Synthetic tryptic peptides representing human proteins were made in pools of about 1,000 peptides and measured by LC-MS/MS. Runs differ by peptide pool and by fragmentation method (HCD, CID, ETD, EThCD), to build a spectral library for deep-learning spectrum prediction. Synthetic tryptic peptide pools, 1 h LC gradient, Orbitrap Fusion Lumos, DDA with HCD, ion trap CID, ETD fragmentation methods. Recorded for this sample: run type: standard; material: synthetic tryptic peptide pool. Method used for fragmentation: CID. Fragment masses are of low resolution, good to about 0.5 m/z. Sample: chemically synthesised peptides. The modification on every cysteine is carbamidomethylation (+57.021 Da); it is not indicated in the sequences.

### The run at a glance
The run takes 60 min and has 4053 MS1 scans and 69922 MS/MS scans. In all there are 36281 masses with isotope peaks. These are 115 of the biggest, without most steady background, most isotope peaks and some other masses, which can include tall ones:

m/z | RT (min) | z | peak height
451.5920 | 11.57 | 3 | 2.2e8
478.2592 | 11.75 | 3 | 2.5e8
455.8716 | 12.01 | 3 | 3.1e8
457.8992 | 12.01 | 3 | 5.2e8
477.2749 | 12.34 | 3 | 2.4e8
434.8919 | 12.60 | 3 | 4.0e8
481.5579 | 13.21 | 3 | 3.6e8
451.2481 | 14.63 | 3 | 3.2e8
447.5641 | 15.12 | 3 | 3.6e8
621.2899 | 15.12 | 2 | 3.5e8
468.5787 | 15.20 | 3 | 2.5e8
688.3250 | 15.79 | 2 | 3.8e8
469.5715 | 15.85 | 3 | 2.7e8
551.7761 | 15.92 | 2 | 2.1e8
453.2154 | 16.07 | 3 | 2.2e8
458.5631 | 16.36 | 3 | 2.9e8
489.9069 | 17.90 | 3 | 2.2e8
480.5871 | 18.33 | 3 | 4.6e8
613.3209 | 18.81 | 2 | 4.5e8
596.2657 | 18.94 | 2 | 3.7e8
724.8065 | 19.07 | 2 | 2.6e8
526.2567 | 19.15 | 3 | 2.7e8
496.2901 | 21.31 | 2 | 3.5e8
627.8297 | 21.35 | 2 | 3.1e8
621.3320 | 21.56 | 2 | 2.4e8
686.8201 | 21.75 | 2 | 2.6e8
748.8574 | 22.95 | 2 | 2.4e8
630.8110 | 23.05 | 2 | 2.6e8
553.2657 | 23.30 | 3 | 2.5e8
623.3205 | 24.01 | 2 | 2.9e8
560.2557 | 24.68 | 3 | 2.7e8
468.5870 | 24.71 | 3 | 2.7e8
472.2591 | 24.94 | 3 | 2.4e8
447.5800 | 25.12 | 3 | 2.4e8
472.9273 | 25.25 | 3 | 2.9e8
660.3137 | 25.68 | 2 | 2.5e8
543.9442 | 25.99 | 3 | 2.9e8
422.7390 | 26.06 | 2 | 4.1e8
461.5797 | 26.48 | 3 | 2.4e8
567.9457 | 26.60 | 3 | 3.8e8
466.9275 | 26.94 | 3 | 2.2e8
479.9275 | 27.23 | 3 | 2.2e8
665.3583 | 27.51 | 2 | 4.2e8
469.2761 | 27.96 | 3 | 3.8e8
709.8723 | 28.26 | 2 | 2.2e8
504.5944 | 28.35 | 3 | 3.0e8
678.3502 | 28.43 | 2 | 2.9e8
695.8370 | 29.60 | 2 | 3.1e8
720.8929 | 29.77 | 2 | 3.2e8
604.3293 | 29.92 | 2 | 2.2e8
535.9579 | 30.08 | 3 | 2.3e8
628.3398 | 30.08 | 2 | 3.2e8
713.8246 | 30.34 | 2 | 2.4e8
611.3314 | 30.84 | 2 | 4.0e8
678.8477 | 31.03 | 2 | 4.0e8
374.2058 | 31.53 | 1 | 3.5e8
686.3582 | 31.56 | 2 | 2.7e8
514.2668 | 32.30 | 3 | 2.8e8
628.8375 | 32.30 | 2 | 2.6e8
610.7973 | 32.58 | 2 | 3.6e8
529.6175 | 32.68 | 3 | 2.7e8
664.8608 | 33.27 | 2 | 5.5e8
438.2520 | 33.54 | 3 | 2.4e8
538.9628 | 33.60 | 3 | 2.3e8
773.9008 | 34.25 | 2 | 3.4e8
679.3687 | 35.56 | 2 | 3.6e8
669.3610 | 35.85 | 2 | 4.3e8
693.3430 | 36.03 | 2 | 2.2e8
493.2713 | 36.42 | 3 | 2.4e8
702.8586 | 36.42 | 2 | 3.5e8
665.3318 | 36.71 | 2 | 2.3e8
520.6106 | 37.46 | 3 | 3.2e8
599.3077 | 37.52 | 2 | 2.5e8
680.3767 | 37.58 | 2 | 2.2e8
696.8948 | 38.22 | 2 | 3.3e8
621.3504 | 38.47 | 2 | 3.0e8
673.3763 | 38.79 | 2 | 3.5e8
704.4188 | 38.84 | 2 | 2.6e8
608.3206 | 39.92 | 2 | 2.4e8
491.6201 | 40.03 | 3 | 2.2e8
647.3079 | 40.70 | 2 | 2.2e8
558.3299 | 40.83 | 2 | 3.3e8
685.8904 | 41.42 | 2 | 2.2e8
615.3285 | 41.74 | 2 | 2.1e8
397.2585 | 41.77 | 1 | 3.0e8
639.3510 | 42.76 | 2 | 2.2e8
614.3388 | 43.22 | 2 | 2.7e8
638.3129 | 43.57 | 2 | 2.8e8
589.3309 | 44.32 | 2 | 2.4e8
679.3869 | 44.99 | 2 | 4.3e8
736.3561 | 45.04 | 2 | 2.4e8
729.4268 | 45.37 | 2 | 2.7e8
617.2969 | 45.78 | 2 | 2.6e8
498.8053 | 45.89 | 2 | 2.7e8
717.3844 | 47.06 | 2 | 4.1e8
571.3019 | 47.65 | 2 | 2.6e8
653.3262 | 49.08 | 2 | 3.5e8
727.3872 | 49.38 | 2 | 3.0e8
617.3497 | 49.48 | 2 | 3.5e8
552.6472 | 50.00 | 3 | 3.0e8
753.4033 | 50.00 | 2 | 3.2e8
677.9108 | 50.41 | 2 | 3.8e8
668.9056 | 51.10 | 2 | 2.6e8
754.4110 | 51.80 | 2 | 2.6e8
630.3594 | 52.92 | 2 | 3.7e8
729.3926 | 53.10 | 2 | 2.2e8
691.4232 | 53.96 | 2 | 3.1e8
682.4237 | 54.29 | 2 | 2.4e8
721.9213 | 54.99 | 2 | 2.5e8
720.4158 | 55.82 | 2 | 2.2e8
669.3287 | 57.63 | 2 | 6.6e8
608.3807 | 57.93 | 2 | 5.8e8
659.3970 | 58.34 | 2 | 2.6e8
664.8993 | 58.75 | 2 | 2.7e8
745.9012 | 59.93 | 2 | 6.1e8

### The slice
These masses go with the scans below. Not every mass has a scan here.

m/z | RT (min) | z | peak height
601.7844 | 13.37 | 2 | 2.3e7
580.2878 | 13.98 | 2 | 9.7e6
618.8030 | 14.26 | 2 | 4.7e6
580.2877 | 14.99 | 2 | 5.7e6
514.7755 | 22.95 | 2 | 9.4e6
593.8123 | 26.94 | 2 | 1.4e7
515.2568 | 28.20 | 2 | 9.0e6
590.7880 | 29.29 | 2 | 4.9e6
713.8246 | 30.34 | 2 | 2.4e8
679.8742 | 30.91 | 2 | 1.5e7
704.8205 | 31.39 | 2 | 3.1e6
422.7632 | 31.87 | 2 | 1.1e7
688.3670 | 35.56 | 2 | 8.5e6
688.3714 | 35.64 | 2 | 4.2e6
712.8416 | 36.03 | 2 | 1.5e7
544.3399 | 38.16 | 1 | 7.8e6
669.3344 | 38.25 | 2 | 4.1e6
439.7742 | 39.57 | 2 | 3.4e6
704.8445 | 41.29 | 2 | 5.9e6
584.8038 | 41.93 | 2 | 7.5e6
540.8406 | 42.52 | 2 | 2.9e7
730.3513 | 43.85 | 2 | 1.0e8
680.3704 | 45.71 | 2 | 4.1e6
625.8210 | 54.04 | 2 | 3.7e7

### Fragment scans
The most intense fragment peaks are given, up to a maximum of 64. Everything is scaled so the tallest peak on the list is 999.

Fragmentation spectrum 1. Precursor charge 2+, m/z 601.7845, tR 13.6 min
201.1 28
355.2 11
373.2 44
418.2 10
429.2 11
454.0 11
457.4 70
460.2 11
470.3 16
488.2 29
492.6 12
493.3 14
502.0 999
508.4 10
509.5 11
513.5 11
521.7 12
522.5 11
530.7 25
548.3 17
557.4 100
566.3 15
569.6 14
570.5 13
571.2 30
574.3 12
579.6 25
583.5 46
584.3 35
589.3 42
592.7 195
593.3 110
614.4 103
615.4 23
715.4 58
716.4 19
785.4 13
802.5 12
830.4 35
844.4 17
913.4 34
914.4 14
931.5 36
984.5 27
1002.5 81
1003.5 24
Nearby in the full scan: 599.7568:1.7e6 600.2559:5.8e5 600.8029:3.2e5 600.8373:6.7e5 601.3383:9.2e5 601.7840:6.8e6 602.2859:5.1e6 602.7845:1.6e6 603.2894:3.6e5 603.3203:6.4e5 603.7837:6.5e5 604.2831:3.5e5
Fragment matches:
* 457.4 = y9-H2O^2
* 488.2 = b5
* 530.7 = y10^2
* 557.4 = y11-H2O^2
* 571.2 = b6-H2O
* 589.3 = b6
* 592.7 = p-H2O^2
* 614.4 = y6
* 615.4 = y6 M+1
* 913.4 = y9-H2O
* 931.5 = y9
Candidate peptides:
* AAESETPGKSPE (prob. 0.95)

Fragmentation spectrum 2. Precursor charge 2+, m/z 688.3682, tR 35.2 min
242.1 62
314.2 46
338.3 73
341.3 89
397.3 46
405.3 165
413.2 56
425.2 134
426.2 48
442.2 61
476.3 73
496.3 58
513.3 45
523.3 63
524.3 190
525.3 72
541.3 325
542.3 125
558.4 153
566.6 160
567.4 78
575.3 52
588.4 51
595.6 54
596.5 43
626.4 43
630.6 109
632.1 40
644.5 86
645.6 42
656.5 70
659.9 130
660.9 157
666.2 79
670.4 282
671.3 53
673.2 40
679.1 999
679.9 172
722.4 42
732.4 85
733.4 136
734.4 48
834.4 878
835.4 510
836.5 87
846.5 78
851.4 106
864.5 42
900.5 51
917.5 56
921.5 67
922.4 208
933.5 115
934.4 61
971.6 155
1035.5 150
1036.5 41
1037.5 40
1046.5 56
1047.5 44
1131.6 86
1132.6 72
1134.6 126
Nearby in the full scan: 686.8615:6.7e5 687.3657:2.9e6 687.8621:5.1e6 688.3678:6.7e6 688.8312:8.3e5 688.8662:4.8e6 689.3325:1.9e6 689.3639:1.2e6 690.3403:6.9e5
Fragment matches:
* 242.1 = b2
* 341.3 = b3
* 405.3 = y3
* 476.3 = y4
* 525.3 = b5
* 558.4 = y5-NH3
* 575.3 = y5
* 626.4 = a6
* 679.1 = p-H2O^2
* 722.4 = y6
* 834.4 = y7-NH3
* 835.4 = y7-NH3 M+1
* 851.4 = y7
* 900.5 = b8
* 922.4 = y8
* 971.6 = b9
* 1035.5 = y9
* 1036.5 = y9 M+1
* 1134.6 = y10
Candidate peptides:
* QLVLAEM[+15.9949]VATER (prob. 0.98)

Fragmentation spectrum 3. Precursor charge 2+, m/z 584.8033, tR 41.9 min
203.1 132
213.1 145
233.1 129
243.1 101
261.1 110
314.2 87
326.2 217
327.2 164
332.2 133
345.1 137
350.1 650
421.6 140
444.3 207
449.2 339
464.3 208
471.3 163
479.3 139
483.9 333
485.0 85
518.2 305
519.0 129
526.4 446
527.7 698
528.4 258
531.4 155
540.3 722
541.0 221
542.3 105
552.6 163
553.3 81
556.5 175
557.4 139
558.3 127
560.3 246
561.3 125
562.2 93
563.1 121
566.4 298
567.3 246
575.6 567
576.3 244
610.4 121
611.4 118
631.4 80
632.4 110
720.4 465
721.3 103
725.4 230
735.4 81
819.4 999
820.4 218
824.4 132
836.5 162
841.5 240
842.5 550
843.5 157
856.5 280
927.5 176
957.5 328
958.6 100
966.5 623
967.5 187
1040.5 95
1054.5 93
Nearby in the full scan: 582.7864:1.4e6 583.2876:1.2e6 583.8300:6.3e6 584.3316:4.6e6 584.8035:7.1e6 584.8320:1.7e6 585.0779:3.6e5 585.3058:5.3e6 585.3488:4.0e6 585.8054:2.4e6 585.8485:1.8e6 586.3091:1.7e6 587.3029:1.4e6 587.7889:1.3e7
Fragment matches:
* 203.1 = y2
* 332.2 = y3-H2O
* 345.1 = b3
* 350.1 = y3
* 444.3 = b4
* 449.2 = y4
* 483.9 = b8^2
* 540.3 = b9^2
* 560.3 = y5-H2O
* 575.6 = p-H2O^2
* 720.4 = b6
* 721.3 = b6 M+1
* 725.4 = y6
* 819.4 = b7
* 820.4 = b7 M+1
* 824.4 = y7
* 966.5 = b8
* 967.5 = b8 M+1
Candidate peptides:
* TDKVFEVM[+15.9949]LA (prob. 0.99)

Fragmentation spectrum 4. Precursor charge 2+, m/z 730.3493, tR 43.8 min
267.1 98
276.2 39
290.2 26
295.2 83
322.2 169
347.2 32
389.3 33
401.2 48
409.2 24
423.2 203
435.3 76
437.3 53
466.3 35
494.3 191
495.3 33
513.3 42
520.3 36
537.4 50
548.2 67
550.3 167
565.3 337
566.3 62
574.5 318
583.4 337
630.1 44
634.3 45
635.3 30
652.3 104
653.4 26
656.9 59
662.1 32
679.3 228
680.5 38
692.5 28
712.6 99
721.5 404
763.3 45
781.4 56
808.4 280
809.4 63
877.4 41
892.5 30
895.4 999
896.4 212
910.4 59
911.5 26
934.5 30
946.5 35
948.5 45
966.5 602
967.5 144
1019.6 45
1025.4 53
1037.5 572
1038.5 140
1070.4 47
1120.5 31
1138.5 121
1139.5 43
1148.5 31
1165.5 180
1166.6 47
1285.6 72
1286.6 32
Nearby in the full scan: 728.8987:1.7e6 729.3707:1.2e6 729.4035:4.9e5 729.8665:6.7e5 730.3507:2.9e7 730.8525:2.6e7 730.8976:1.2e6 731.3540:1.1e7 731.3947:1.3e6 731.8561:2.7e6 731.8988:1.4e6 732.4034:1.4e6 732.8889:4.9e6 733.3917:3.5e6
Fragment matches:
* 267.1 = a2
* 295.2 = b2
* 322.2 = y2
* 423.2 = b3
* 435.3 = y3
* 466.3 = a4
* 494.3 = b4
* 495.3 = b4 M+1
* 537.4 = a5
* 548.2 = b5-NH3
* 550.3 = y4
* 565.3 = b5
* 566.3 = b5 M+1
* 574.5 = y10-H2O^2
* 583.4 = y10^2
* 634.3 = b6-H2O
* 652.3 = b6
* 653.4 = b6 M+1
* 656.9 = y11^2
* 679.3 = y5
* 680.5 = y5 M+1
* 721.5 = p-H2O^2
* 763.3 = b7-H2O
* 781.4 = b7
* 808.4 = y6
* 809.4 = y6 M+1
* 877.4 = y7-H2O
* 892.5 = b8-H2O
* 895.4 = y7
* 896.4 = y7 M+1
* 910.4 = b8
* 911.5 = b8 M+1
* 948.5 = y8-H2O
* 966.5 = y8
* 967.5 = y8 M+1
* 1019.6 = y9-H2O
* 1025.4 = b9
* 1037.5 = y9
* 1038.5 = y9 M+1
* 1120.5 = b10-H2O
* 1138.5 = b10
* 1139.5 = b10 M+1
* 1148.5 = y10-NH3
* 1165.5 = y10
* 1166.6 = y10 M+1
* 1285.6 = b11
* 1286.6 = b11 M+1
Candidate peptides:
* FFQAASEEDIFR (prob. 0.99)

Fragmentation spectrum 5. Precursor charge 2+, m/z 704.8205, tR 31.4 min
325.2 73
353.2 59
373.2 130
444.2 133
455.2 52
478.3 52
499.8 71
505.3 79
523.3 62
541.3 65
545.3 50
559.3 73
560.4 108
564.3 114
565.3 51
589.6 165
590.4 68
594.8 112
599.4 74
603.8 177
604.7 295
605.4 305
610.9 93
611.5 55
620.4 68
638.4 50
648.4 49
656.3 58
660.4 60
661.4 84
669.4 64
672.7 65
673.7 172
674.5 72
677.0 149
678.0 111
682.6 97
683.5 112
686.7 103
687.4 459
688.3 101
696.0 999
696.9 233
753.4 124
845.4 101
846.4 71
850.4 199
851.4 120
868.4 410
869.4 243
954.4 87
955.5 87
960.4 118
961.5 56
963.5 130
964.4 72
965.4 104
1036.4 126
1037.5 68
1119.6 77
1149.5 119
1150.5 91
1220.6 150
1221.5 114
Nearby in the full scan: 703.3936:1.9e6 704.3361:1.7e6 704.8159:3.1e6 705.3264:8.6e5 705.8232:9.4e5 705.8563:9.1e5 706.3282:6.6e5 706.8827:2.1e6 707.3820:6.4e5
Fragment matches:
* 523.3 = b6-H2O
* 541.3 = b6
* 610.9 = y11^2
* 620.4 = y5-H2O
* 656.3 = b7
* 661.4 = y12^2
* 696.0 = p-H2O^2
* 753.4 = y6
* 850.4 = y7-H2O
* 851.4 = y7-H2O M+1
* 868.4 = y7
* 869.4 = y7 M+1
* 963.5 = y8-H2O
* 1149.5 = y10
* 1150.5 = y10 M+1
* 1220.6 = y11
* 1221.5 = y11 M+1
Candidate peptides:
* STAD[-18.0106]ALDDENTFK (prob. 0.50)
* STADALD[-18.0106]DENTFK (prob. 0.20)
* STADALDD[-18.0106]ENTFK (prob. 0.05)

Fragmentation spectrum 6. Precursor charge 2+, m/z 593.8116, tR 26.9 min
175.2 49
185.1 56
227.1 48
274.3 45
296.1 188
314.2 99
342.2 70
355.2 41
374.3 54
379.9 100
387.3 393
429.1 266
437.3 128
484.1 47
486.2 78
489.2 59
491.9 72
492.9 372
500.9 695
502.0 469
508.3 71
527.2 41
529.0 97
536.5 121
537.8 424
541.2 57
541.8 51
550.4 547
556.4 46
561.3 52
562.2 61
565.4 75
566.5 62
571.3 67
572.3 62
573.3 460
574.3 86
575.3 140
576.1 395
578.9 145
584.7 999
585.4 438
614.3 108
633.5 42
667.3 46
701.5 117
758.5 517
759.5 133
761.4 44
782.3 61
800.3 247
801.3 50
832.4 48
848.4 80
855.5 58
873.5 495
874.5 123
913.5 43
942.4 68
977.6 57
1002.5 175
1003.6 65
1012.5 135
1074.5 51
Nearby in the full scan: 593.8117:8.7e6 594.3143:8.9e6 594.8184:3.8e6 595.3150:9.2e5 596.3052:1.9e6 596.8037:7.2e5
Fragment matches:
* 175.2 = y1
* 185.1 = b2
* 274.3 = y2
* 296.1 = b3-H2O
* 314.2 = b3
* 379.9 = y7^2
* 387.3 = y3
* 429.1 = b4
* 437.3 = y8^2
* 486.2 = b5
* 550.4 = y10^2
* 556.4 = y5-NH3
* 573.3 = y5
* 574.3 = y5 M+1
* 584.7 = p-H2O^2
* 614.3 = b6
* 667.3 = b7-H2O
* 701.5 = y6
* 758.5 = y7
* 759.5 = y7 M+1
* 782.3 = b8-H2O
* 800.3 = b8
* 801.3 = b8 M+1
* 855.5 = y8-H2O
* 873.5 = y8
* 874.5 = y8 M+1
* 913.5 = b9
* 1002.5 = y9
* 1003.6 = y9 M+1
* 1012.5 = b10
Candidate peptides:
* SPEDGKADIVR (prob. 0.99)

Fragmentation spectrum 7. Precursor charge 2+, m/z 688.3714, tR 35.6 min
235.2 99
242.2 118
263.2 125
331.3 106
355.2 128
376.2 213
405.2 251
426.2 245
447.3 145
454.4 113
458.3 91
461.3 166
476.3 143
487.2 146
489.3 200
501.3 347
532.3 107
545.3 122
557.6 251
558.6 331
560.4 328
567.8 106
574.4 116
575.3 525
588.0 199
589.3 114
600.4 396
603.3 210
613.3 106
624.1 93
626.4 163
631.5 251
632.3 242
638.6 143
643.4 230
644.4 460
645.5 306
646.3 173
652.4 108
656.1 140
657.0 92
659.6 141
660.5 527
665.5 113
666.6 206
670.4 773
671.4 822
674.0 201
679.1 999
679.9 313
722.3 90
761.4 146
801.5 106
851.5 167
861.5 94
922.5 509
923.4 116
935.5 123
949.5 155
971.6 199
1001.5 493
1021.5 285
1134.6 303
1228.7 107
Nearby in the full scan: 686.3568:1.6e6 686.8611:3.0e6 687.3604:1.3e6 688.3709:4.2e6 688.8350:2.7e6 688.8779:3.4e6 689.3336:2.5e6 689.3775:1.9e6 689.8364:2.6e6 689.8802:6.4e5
The same precursor as scan 2 and at about the same time. Recurring here: scan 2's b9, y3, y4, y5, y6, y7, y8 and y10.
Fragment matches:
* 242.2 = b2
* 405.2 = y3
* 426.2 = a4 or y7^2
* 454.4 = b4
* 458.3 = y4-H2O
* 476.3 = y4
* 567.8 = y10^2
* 575.3 = y5
* 679.1 = p-H2O^2
* 722.3 = y6
* 801.5 = b7
* 851.5 = y7
* 922.5 = y8
* 923.4 = y8 M+1
* 971.6 = b9
* 1134.6 = y10
Candidate peptides:
* QLVLAEM[+15.9949]VATER (prob. 0.95)

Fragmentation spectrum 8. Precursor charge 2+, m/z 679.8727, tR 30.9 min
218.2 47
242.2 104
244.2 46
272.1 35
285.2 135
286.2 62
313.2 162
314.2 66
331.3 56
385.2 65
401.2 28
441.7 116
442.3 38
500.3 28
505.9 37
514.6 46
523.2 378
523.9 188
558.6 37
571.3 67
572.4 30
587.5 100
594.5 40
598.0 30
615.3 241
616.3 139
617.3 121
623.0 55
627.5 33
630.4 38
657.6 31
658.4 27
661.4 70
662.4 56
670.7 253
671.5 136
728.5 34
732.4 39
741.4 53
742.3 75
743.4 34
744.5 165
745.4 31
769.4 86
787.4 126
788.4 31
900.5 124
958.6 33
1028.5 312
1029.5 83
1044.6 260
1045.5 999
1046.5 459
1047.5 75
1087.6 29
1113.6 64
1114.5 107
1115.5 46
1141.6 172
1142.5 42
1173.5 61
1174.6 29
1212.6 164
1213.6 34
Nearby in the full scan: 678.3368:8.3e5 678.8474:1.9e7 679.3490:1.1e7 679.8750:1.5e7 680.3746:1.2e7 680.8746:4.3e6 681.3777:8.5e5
Fragment matches:
* 218.2 = y2
* 244.2 = a2
* 272.1 = b2
* 313.2 = y3-H2O
* 331.3 = y3
* 401.2 = b3
* 500.3 = b4
* 572.4 = y5
* 615.3 = b5
* 670.7 = p-H2O^2
* 744.5 = y7
* 745.4 = y7 M+1
* 769.4 = b7-H2O
* 787.4 = b7
* 788.4 = b7 M+1
* 900.5 = b8
* 958.6 = y9
* 1028.5 = b9
* 1029.5 = b9 M+1
* 1087.6 = y10
* 1113.6 = a10
* 1141.6 = b10
* 1142.5 = b10 M+1
* 1212.6 = b11
* 1213.6 = b11 M+1
Candidate peptides:
* RDEVDATLQIAK (prob. 0.99)

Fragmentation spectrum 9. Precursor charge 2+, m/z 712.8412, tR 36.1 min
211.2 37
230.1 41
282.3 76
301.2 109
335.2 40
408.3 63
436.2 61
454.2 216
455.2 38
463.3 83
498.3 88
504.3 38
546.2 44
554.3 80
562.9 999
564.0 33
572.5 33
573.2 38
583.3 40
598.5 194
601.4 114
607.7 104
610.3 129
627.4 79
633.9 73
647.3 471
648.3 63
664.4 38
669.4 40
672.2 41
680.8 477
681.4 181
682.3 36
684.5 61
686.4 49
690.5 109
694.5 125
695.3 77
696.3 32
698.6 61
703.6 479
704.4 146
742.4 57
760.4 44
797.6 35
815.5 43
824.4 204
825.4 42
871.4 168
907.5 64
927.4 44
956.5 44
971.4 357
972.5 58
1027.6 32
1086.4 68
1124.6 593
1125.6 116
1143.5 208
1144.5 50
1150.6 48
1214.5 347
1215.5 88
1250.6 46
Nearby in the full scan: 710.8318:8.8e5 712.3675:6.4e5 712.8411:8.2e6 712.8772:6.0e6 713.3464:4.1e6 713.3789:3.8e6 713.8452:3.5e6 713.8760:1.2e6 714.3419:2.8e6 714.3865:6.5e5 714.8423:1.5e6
Fragment matches:
* 211.2 = b2
* 282.3 = b3
* 335.2 = y2
* 436.2 = b5-H2O
* 454.2 = b5
* 455.2 = b5 M+1
* 463.3 = y3
* 583.3 = b6-H2O
* 601.4 = b6
* 607.7 = y10^2
* 610.3 = y4
* 664.4 = y11^2
* 686.4 = a7
* 703.6 = p-H2O^2
* 797.6 = b8-H2O
* 815.5 = b8
* 824.4 = y6
* 825.4 = y6 M+1
* 971.4 = y7
* 972.5 = y7 M+1
* 1086.4 = y8
* 1143.5 = y9
* 1144.5 = y9 M+1
* 1214.5 = y10
* 1215.5 = y10 M+1
* 1250.6 = b11
Candidate peptides:
* PLAGDFITM[+15.9949]QCR (prob. 0.99)

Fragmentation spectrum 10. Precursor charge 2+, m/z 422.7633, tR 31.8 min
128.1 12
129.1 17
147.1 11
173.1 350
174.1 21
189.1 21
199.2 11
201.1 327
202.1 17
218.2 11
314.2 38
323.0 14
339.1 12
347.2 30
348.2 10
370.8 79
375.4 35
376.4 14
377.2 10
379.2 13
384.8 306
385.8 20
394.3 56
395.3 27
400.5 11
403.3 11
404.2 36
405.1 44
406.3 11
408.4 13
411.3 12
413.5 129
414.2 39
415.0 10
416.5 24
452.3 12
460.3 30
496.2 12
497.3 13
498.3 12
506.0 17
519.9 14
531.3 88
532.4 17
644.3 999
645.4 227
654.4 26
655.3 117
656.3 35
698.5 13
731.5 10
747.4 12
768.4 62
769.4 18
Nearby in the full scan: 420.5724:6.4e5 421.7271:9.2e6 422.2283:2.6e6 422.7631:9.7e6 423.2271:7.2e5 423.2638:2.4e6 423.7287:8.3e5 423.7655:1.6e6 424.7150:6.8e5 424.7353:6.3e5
Fragment matches:
* 173.1 = a2
* 201.1 = b2
* 314.2 = b3
* 347.2 = y3
* 413.5 = p-H2O^2
* 460.3 = y4
* 531.3 = y5
* 532.4 = y5 M+1
* 644.3 = y6
* 645.4 = y6 M+1
Candidate peptides:
* TVLALAEK (prob. 0.98)

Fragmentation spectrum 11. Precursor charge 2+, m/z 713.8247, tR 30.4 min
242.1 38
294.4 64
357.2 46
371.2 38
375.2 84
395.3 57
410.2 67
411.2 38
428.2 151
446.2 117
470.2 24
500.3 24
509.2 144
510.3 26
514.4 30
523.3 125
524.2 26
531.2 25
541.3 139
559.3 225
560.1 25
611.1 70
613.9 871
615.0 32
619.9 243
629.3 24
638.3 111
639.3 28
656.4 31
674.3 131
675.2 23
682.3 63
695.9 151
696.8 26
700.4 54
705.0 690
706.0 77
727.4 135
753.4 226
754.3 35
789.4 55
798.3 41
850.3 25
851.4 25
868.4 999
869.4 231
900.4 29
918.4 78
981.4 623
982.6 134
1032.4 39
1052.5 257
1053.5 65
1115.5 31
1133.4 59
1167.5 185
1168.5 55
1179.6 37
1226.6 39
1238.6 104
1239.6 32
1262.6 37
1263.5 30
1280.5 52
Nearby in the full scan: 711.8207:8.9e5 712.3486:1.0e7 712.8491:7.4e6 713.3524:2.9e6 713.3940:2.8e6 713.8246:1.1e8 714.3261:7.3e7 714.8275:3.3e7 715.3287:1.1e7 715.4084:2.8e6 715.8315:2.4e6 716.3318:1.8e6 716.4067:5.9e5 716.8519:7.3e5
Fragment matches:
* 242.1 = b3-H2O
* 357.2 = b4-H2O
* 375.2 = b4
* 395.3 = y3
* 428.2 = b5-H2O
* 446.2 = b5
* 509.2 = y4
* 510.3 = y4 M+1
* 531.2 = a6
* 541.3 = b6-H2O
* 559.3 = b6
* 560.1 = b6 M+1
* 619.9 = y11^2
* 638.3 = y5
* 639.3 = y5 M+1
* 656.4 = b7-H2O
* 674.3 = b7
* 675.2 = b7 M+1
* 705.0 = p-H2O^2
* 753.4 = y6
* 754.3 = y6 M+1
* 789.4 = b8
* 850.3 = y7-H2O
* 851.4 = y7-NH3
* 868.4 = y7
* 869.4 = y7 M+1
* 900.4 = b9-H2O
* 918.4 = b9
* 981.4 = y8
* 982.6 = y8 M+1
* 1032.4 = b10
* 1052.5 = y9
* 1053.5 = y9 M+1
* 1115.5 = b11-H2O
* 1133.4 = b11
* 1167.5 = y10
* 1168.5 = y10 M+1
* 1238.6 = y11
* 1239.6 = y11 M+1
* 1262.6 = b12-H2O
* 1280.5 = b12
Candidate peptides:
* STADALDDENTFK (prob. 0.99)

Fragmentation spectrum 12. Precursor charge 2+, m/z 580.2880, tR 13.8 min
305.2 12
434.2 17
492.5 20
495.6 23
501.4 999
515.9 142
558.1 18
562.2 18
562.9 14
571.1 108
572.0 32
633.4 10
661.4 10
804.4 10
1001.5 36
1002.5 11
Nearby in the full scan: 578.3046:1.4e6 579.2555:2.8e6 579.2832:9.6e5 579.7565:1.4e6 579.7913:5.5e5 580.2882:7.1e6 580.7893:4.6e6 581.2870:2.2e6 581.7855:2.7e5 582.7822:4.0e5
Fragment matches:
* 305.2 = y3
* 434.2 = y4
* 492.5 = y9-H2O^2
* 501.4 = y9^2
* 571.1 = p-H2O^2
* 1001.5 = y9
* 1002.5 = y9 M+1
Candidate peptides:
* SAPDQQVETGK (prob. 0.80)

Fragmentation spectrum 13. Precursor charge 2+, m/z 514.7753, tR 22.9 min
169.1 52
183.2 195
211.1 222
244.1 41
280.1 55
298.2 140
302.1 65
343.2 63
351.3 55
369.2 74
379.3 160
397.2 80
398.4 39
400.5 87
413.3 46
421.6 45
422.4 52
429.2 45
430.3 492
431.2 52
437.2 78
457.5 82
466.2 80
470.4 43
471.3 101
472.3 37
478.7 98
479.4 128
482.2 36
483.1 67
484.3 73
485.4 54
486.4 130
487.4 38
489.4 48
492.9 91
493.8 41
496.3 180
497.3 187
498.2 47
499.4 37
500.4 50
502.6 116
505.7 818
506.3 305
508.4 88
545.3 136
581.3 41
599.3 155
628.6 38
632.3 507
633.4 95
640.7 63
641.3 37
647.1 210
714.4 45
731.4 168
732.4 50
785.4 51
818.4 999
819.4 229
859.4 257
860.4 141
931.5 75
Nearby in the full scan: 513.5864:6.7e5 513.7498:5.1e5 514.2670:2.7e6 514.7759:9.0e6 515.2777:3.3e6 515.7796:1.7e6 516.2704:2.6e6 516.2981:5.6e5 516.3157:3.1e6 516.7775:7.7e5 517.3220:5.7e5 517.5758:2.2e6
Fragment matches:
* 183.2 = a2
* 211.1 = b2
* 280.1 = b3-H2O
* 298.2 = b3
* 343.2 = y3
* 369.2 = a4
* 379.3 = b4-H2O
* 397.2 = b4
* 413.3 = y4-NH3
* 430.3 = y4
* 431.2 = y4 M+1
* 484.3 = b5
* 505.7 = p-H2O^2
* 545.3 = y5
* 581.3 = b6-H2O
* 599.3 = b6
* 632.3 = y6
* 633.4 = y6 M+1
* 714.4 = y7-NH3
* 731.4 = y7
* 732.4 = y7 M+1
* 818.4 = y8
* 819.4 = y8 M+1
* 931.5 = y9
Candidate peptides:
* PLSVSDSPAR (prob. 0.99)

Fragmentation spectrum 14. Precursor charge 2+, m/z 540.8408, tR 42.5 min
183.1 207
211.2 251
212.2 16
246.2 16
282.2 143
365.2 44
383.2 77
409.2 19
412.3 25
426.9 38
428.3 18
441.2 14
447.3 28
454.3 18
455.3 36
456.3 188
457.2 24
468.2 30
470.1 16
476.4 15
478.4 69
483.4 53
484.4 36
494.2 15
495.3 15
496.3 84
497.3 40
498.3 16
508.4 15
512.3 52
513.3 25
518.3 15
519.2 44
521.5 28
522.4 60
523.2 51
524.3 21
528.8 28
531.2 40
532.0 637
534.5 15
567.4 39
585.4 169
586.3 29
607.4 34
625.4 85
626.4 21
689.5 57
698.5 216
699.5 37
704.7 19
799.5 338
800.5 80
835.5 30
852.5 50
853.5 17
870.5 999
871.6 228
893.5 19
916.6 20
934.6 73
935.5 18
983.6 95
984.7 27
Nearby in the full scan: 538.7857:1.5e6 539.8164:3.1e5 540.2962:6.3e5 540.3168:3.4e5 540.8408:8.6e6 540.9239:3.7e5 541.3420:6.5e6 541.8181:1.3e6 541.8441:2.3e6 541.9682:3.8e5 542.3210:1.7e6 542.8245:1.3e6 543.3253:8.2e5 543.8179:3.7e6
Fragment matches:
* 183.1 = a2
* 211.2 = b2
* 246.2 = y2
* 282.2 = b3
* 365.2 = b4-H2O
* 383.2 = b4
* 456.3 = y4
* 457.2 = y4 M+1
* 478.4 = b5-H2O
* 496.3 = b5
* 532.0 = p-H2O^2
* 567.4 = y5-H2O
* 585.4 = y5
* 586.3 = y5 M+1
* 607.4 = b6-H2O
* 625.4 = b6
* 626.4 = b6 M+1
* 698.5 = y6
* 699.5 = y6 M+1
* 799.5 = y7
* 800.5 = y7 M+1
* 835.5 = b8
* 852.5 = y8-H2O
* 870.5 = y8
* 871.6 = y8 M+1
* 916.6 = b9-H2O
* 934.6 = b9
* 935.5 = b9 M+1
* 983.6 = y9
* 984.7 = y9 M+1
Candidate peptides:
* PLATLEPLVK (prob. 0.99)

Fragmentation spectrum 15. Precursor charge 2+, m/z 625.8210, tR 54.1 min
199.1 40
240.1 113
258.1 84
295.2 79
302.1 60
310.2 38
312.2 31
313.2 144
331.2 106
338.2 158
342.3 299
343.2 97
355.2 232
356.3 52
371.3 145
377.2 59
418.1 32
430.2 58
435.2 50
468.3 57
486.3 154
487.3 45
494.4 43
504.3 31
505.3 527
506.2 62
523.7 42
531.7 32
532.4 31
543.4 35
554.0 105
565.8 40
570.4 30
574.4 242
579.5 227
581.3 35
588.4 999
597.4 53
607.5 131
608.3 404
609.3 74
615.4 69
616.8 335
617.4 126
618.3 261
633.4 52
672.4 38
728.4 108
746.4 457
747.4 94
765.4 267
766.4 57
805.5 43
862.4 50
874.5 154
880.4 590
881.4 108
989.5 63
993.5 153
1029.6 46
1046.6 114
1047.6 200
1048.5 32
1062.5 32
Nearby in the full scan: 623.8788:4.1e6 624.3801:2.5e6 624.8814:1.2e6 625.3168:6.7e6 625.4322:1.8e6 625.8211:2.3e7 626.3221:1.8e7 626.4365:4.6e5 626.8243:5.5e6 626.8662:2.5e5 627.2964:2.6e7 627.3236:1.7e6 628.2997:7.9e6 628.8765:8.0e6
Fragment matches:
* 240.1 = b3-H2O
* 258.1 = b3
* 371.3 = b4
* 377.2 = y4
* 468.3 = b5-H2O
* 486.3 = b5
* 487.3 = b5 M+1
* 505.3 = y5
* 506.2 = y5 M+1
* 554.0 = y10^2
* 588.4 = b11^2 or y11-H2O^2
* 597.4 = y11^2
* 615.4 = b6-H2O
* 616.8 = p-H2O^2
* 618.3 = y6
* 633.4 = b6
* 728.4 = b7-H2O
* 746.4 = b7
* 747.4 = b7 M+1
* 765.4 = y7
* 766.4 = y7 M+1
* 862.4 = y8-H2O
* 874.5 = b8
* 880.4 = y8
* 881.4 = y8 M+1
* 989.5 = b9
* 993.5 = y9
* 1029.6 = b10-NH3
* 1046.6 = b10
Candidate peptides:
* GSLLDFLKDGEG (prob. 0.99)

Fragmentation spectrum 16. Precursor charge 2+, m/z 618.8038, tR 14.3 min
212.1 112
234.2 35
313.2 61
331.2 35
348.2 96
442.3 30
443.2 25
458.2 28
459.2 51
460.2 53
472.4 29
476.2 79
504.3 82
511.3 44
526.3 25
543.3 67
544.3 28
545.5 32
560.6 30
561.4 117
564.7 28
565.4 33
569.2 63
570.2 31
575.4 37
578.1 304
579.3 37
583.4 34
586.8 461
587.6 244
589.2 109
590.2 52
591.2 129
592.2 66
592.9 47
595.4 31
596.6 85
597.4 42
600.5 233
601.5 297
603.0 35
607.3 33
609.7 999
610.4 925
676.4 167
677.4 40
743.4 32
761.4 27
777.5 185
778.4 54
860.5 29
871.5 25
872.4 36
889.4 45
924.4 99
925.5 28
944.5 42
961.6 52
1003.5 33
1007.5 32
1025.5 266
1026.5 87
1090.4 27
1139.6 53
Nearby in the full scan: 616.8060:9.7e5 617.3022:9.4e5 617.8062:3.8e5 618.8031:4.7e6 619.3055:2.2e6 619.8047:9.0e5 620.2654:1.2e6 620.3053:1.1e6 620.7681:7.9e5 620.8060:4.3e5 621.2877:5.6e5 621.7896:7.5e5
Fragment matches:
* 212.1 = b2
* 234.2 = y2
* 313.2 = b3
* 331.2 = y3-NH3
* 348.2 = y3
* 442.3 = b4-H2O
* 458.2 = y4-H2O
* 459.2 = y4-NH3
* 460.2 = b4
* 476.2 = y4
* 504.3 = y9-H2O^2
* 543.3 = b5-H2O
* 561.4 = y10-H2O^2 or b5
* 589.2 = y5
* 590.2 = y5 M+1
* 609.7 = p-H2O^2
* 676.4 = y6
* 677.4 = y6 M+1
* 743.4 = b7-H2O
* 761.4 = b7
* 777.5 = y7
* 778.4 = y7 M+1
* 871.5 = b8-H2O
* 872.4 = b8-NH3
* 889.4 = b8
* 924.4 = y8
* 925.5 = y8 M+1
* 1003.5 = b9
* 1007.5 = y9-H2O
* 1025.5 = y9
* 1026.5 = y9 M+1
* 1090.4 = b10
* 1139.6 = y10
Candidate peptides:
* PNTM[+15.9949]TSLQNSK (prob. 0.99)

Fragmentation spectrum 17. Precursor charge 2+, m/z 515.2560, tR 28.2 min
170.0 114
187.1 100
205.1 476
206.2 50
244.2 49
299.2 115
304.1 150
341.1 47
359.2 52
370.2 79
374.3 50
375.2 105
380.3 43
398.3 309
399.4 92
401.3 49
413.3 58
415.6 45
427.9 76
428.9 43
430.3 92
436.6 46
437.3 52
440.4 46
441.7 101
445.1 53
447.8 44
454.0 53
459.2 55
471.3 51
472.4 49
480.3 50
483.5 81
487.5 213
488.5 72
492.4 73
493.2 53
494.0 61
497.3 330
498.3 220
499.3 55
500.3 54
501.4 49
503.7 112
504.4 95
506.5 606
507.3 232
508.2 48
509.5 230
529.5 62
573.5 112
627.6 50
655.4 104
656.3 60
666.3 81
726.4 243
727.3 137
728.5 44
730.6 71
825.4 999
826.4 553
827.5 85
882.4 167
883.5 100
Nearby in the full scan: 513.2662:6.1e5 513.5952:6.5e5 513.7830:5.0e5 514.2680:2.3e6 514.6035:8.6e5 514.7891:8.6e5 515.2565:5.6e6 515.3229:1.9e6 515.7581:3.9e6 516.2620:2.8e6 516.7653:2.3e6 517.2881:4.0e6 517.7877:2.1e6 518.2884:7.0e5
Fragment matches:
* 187.1 = y2-H2O
* 205.1 = y2
* 304.1 = y3
* 375.2 = y4
* 380.3 = b3
* 441.7 = b8^2
* 480.3 = a4
* 506.5 = p-H2O^2
* 508.2 = b4
* 655.4 = b5
* 726.4 = b6
* 727.3 = b6 M+1
* 825.4 = b7
* 826.4 = b7 M+1
* 882.4 = b8
* 883.5 = b8 M+1
Candidate peptides:
* LEHQFAVGE (prob. 0.99)

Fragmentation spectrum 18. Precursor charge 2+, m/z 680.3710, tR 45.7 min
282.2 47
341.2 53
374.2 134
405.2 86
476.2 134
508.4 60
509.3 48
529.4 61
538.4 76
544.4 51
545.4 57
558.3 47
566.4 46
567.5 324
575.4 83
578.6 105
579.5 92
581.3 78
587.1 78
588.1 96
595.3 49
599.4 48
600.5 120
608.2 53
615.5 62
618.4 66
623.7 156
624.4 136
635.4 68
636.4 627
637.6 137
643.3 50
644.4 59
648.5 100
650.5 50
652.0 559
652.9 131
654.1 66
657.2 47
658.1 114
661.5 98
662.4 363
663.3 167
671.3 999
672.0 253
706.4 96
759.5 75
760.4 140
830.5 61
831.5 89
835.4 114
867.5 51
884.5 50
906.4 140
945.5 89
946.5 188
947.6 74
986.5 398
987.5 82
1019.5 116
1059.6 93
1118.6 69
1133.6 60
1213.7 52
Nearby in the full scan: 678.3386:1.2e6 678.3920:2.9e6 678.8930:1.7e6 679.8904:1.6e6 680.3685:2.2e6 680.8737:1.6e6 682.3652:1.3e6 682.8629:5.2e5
Compared with scan 2, the neutral mass is about 15.99 Da lighter. Shared peaks include that scan's b3, y3, y4 and y5. Shifted by that mass: that scan's b8 to 884.5, y6 to 706.4, y7 to 835.4, y8 to 906.4, y9 to 1019.5.
Fragment matches:
* 341.2 = b3
* 405.2 = y3
* 476.2 = y4
* 508.4 = b5-NH3
* 558.3 = y5-NH3
* 575.4 = y5
* 636.4 = b6-H2O
* 637.6 = b6-H2O M+1
* 671.3 = p-H2O^2
* 706.4 = y6
* 835.4 = y7
* 867.5 = b8-NH3
* 884.5 = b8
* 906.4 = y8
* 1019.5 = y9
* 1118.6 = y10
* 1213.7 = y11-H2O
Candidate peptides:
* QLVLAEMVATER (prob. 0.99)

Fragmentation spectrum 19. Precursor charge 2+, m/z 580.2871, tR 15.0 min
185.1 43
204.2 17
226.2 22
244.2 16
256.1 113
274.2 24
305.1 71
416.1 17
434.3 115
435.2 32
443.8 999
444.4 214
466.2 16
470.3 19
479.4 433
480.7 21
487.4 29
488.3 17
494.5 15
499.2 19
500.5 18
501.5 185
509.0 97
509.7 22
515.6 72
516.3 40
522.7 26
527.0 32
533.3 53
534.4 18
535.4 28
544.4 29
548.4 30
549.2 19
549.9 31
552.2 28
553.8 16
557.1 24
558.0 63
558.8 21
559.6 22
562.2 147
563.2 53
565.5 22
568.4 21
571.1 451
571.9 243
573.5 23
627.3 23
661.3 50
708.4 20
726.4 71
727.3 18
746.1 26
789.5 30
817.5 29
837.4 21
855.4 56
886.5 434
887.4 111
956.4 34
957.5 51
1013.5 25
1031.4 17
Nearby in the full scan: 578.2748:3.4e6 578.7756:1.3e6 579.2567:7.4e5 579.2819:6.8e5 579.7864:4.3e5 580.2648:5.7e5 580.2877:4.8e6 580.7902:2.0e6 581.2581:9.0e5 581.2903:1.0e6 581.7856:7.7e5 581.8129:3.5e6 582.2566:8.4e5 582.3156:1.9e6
Fragment matches:
* 204.2 = y2
* 256.1 = b3-H2O
* 274.2 = b3
* 305.1 = y3
* 434.3 = y4
* 435.2 = y4 M+1
* 443.8 = y8^2
* 501.5 = y9^2
* 516.3 = y5-NH3
* 533.3 = y5
* 534.4 = y5 M+1
* 571.1 = p-H2O^2
* 627.3 = b6
* 661.3 = y6
* 708.4 = b7-H2O
* 726.4 = b7
* 727.3 = b7 M+1
* 789.5 = y7
* 837.4 = b8-H2O
* 855.4 = b8
* 886.5 = y8
* 887.4 = y8 M+1
* 956.4 = b9
* 1013.5 = b10
Candidate peptides:
* SADPQQVETGK (prob. 0.40)
* SAPDQQVETGK (prob. 0.35)

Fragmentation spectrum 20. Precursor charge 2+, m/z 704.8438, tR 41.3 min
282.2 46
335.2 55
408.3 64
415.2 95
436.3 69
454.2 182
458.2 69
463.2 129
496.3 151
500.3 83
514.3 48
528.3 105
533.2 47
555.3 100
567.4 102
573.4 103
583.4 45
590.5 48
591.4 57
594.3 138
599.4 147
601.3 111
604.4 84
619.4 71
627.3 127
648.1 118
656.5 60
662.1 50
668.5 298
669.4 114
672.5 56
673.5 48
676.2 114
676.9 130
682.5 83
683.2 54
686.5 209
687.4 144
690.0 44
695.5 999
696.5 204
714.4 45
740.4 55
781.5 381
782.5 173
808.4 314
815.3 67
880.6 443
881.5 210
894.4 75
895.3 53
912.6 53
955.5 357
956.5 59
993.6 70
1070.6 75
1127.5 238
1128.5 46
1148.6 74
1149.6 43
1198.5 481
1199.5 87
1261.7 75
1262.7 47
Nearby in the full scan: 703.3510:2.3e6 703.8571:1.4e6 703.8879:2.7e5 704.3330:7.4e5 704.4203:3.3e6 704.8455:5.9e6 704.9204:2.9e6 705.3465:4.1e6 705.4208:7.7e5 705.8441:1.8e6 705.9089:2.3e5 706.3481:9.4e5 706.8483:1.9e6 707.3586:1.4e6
Relative to scan 9, the neutral mass is about 15.99 Da lighter. The peaks in common include scan 9's b3, b5, b6, y2 and y3. Shifted by that mass: that scan's y4 to 594.3, y6 to 808.4, y7 to 955.5, y8 to 1070.6, y9 to 1127.5.
Fragment matches:
* 282.2 = b3
* 335.2 = y2
* 436.3 = b5-H2O
* 454.2 = b5
* 463.2 = y3
* 555.3 = y9-H2O^2
* 583.4 = b6-H2O
* 594.3 = y4
* 601.3 = b6
* 656.5 = y11^2
* 714.4 = b7
* 808.4 = y6
* 955.5 = y7
* 956.5 = y7 M+1
* 1070.6 = y8
* 1127.5 = y9
* 1128.5 = y9 M+1
* 1198.5 = y10
* 1199.5 = y10 M+1
Candidate peptides:
* PLAGDFITMQCR (prob. 0.99)

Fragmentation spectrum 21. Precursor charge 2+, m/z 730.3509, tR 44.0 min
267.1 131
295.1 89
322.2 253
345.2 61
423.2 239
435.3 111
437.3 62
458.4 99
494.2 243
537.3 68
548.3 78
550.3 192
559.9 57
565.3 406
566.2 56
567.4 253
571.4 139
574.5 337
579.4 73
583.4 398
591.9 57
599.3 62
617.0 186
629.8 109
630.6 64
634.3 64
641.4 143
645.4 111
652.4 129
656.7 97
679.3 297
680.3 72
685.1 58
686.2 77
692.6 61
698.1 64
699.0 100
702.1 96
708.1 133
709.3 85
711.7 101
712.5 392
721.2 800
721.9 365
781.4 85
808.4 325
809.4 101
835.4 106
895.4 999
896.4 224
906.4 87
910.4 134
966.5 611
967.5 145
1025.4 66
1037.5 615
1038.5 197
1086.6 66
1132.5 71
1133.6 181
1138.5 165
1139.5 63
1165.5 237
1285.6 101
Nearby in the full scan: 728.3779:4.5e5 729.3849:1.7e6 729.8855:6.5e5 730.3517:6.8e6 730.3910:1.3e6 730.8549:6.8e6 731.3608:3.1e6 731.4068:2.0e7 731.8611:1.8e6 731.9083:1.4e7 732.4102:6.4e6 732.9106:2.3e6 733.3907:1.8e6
The same precursor as scan 4 and at about the same time. Shared peaks include that scan's y4, y5, y6, y7, y8, y9, y10 and y10^2.
Fragment matches:
* 267.1 = a2
* 295.1 = b2
* 322.2 = y2
* 423.2 = b3
* 435.3 = y3
* 494.2 = b4
* 537.3 = a5
* 548.3 = b5-NH3
* 550.3 = y4
* 565.3 = b5
* 566.2 = b5 M+1
* 574.5 = y10-H2O^2
* 583.4 = y10^2
* 634.3 = b6-H2O
* 652.4 = b6
* 679.3 = y5
* 680.3 = y5 M+1
* 721.2 = p-H2O^2
* 781.4 = b7
* 808.4 = y6
* 809.4 = y6 M+1
* 895.4 = y7
* 896.4 = y7 M+1
* 910.4 = b8
* 966.5 = y8
* 967.5 = y8 M+1
* 1025.4 = b9
* 1037.5 = y9
* 1038.5 = y9 M+1
* 1138.5 = b10
* 1139.5 = b10 M+1
* 1165.5 = y10
* 1285.6 = b11
Candidate peptides:
* FFQAASEEDIFR (prob. 0.99)

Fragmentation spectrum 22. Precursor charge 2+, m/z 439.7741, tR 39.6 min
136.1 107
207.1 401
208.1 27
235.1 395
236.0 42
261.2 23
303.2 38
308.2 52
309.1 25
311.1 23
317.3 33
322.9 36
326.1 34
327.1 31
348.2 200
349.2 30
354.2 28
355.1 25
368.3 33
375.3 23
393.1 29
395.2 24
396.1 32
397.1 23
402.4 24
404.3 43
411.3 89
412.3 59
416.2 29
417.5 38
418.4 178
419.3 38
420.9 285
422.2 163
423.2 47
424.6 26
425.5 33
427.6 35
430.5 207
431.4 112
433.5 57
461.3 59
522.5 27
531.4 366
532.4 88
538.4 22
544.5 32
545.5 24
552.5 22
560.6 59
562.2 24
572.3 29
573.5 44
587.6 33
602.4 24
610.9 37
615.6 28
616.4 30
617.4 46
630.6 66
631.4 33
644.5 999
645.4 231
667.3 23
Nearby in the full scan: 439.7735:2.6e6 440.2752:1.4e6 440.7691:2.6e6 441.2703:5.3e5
Fragment matches:
* 136.1 = imm. Y
* 207.1 = a2
* 235.1 = b2
* 317.3 = y3
* 348.2 = b3
* 418.4 = y4
* 419.3 = y4 M+1
* 461.3 = b4
* 531.4 = y5
* 532.4 = y5 M+1
* 562.2 = b5
* 644.5 = y6
* 645.4 = y6 M+1
Candidate peptides:
* AYLITLGK (prob. 0.50)
* AYLLTLGK (prob. 0.50)

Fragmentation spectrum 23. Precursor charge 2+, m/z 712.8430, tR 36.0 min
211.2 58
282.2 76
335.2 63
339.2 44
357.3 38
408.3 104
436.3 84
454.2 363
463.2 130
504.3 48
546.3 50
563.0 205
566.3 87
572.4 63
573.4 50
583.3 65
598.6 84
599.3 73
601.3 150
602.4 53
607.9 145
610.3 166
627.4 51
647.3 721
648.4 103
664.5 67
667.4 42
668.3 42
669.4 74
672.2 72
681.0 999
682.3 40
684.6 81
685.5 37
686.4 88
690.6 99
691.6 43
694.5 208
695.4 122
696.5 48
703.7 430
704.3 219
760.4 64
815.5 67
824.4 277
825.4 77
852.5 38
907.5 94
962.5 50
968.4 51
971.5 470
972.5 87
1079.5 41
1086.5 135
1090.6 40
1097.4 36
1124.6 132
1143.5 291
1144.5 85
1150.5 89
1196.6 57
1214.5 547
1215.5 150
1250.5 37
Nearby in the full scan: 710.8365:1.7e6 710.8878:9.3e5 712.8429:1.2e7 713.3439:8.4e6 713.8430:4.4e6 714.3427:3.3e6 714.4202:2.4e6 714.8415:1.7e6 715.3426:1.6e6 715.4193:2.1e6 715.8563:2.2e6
Same precursor as scan 9 and at about the same time. Shared peaks include scan 9's y4, y6, y7, y8, y9, y10, y10^2 and y11^2.
Fragment matches:
* 211.2 = b2
* 282.2 = b3
* 335.2 = y2
* 339.2 = b4
* 436.3 = b5-H2O
* 454.2 = b5
* 463.2 = y3
* 572.4 = y9^2
* 583.3 = b6-H2O
* 601.3 = b6
* 602.4 = b6 M+1
* 607.9 = y10^2
* 610.3 = y4
* 664.5 = y11^2
* 686.4 = a7
* 703.7 = p-H2O^2
* 815.5 = b8
* 824.4 = y6
* 825.4 = y6 M+1
* 962.5 = b9
* 971.5 = y7
* 972.5 = y7 M+1
* 1086.5 = y8
* 1090.6 = b10
* 1143.5 = y9
* 1144.5 = y9 M+1
* 1196.6 = y10-H2O
* 1214.5 = y10
* 1215.5 = y10 M+1
* 1250.5 = b11
Candidate peptides:
* PLAGDFITM[+15.9949]QCR (prob. 0.99)

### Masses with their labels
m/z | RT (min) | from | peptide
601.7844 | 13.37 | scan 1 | AAESETPGKSPE
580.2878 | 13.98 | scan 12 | SAPDQQVETGK (uncertain)
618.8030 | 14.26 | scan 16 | PNTM[+15.9949]TSLQNSK
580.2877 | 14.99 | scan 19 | SADPQQVETGK (only a guess)
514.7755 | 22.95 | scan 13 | PLSVSDSPAR
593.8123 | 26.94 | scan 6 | SPEDGKADIVR
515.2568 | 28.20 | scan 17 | LEHQFAVGE
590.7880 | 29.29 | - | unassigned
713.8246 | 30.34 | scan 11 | STADALDDENTFK
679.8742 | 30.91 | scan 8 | RDEVDATLQIAK
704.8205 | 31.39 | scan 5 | STAD[-18.0106]ALDDENTFK (uncertain)
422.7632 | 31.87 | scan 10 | TVLALAEK
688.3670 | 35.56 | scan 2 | QLVLAEM[+15.9949]VATER
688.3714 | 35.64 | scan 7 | QLVLAEM[+15.9949]VATER
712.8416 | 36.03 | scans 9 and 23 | PLAGDFITM[+15.9949]QCR
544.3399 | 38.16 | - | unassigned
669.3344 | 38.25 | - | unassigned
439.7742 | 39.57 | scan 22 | AYLITLGK (I or L uncertain)
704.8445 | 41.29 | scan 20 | PLAGDFITMQCR
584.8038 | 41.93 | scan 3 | TDKVFEVM[+15.9949]LA
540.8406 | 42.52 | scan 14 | PLATLEPLVK
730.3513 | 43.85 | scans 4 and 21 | FFQAASEEDIFR
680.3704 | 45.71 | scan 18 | QLVLAEMVATER
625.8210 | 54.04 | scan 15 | GSLLDFLKDGEG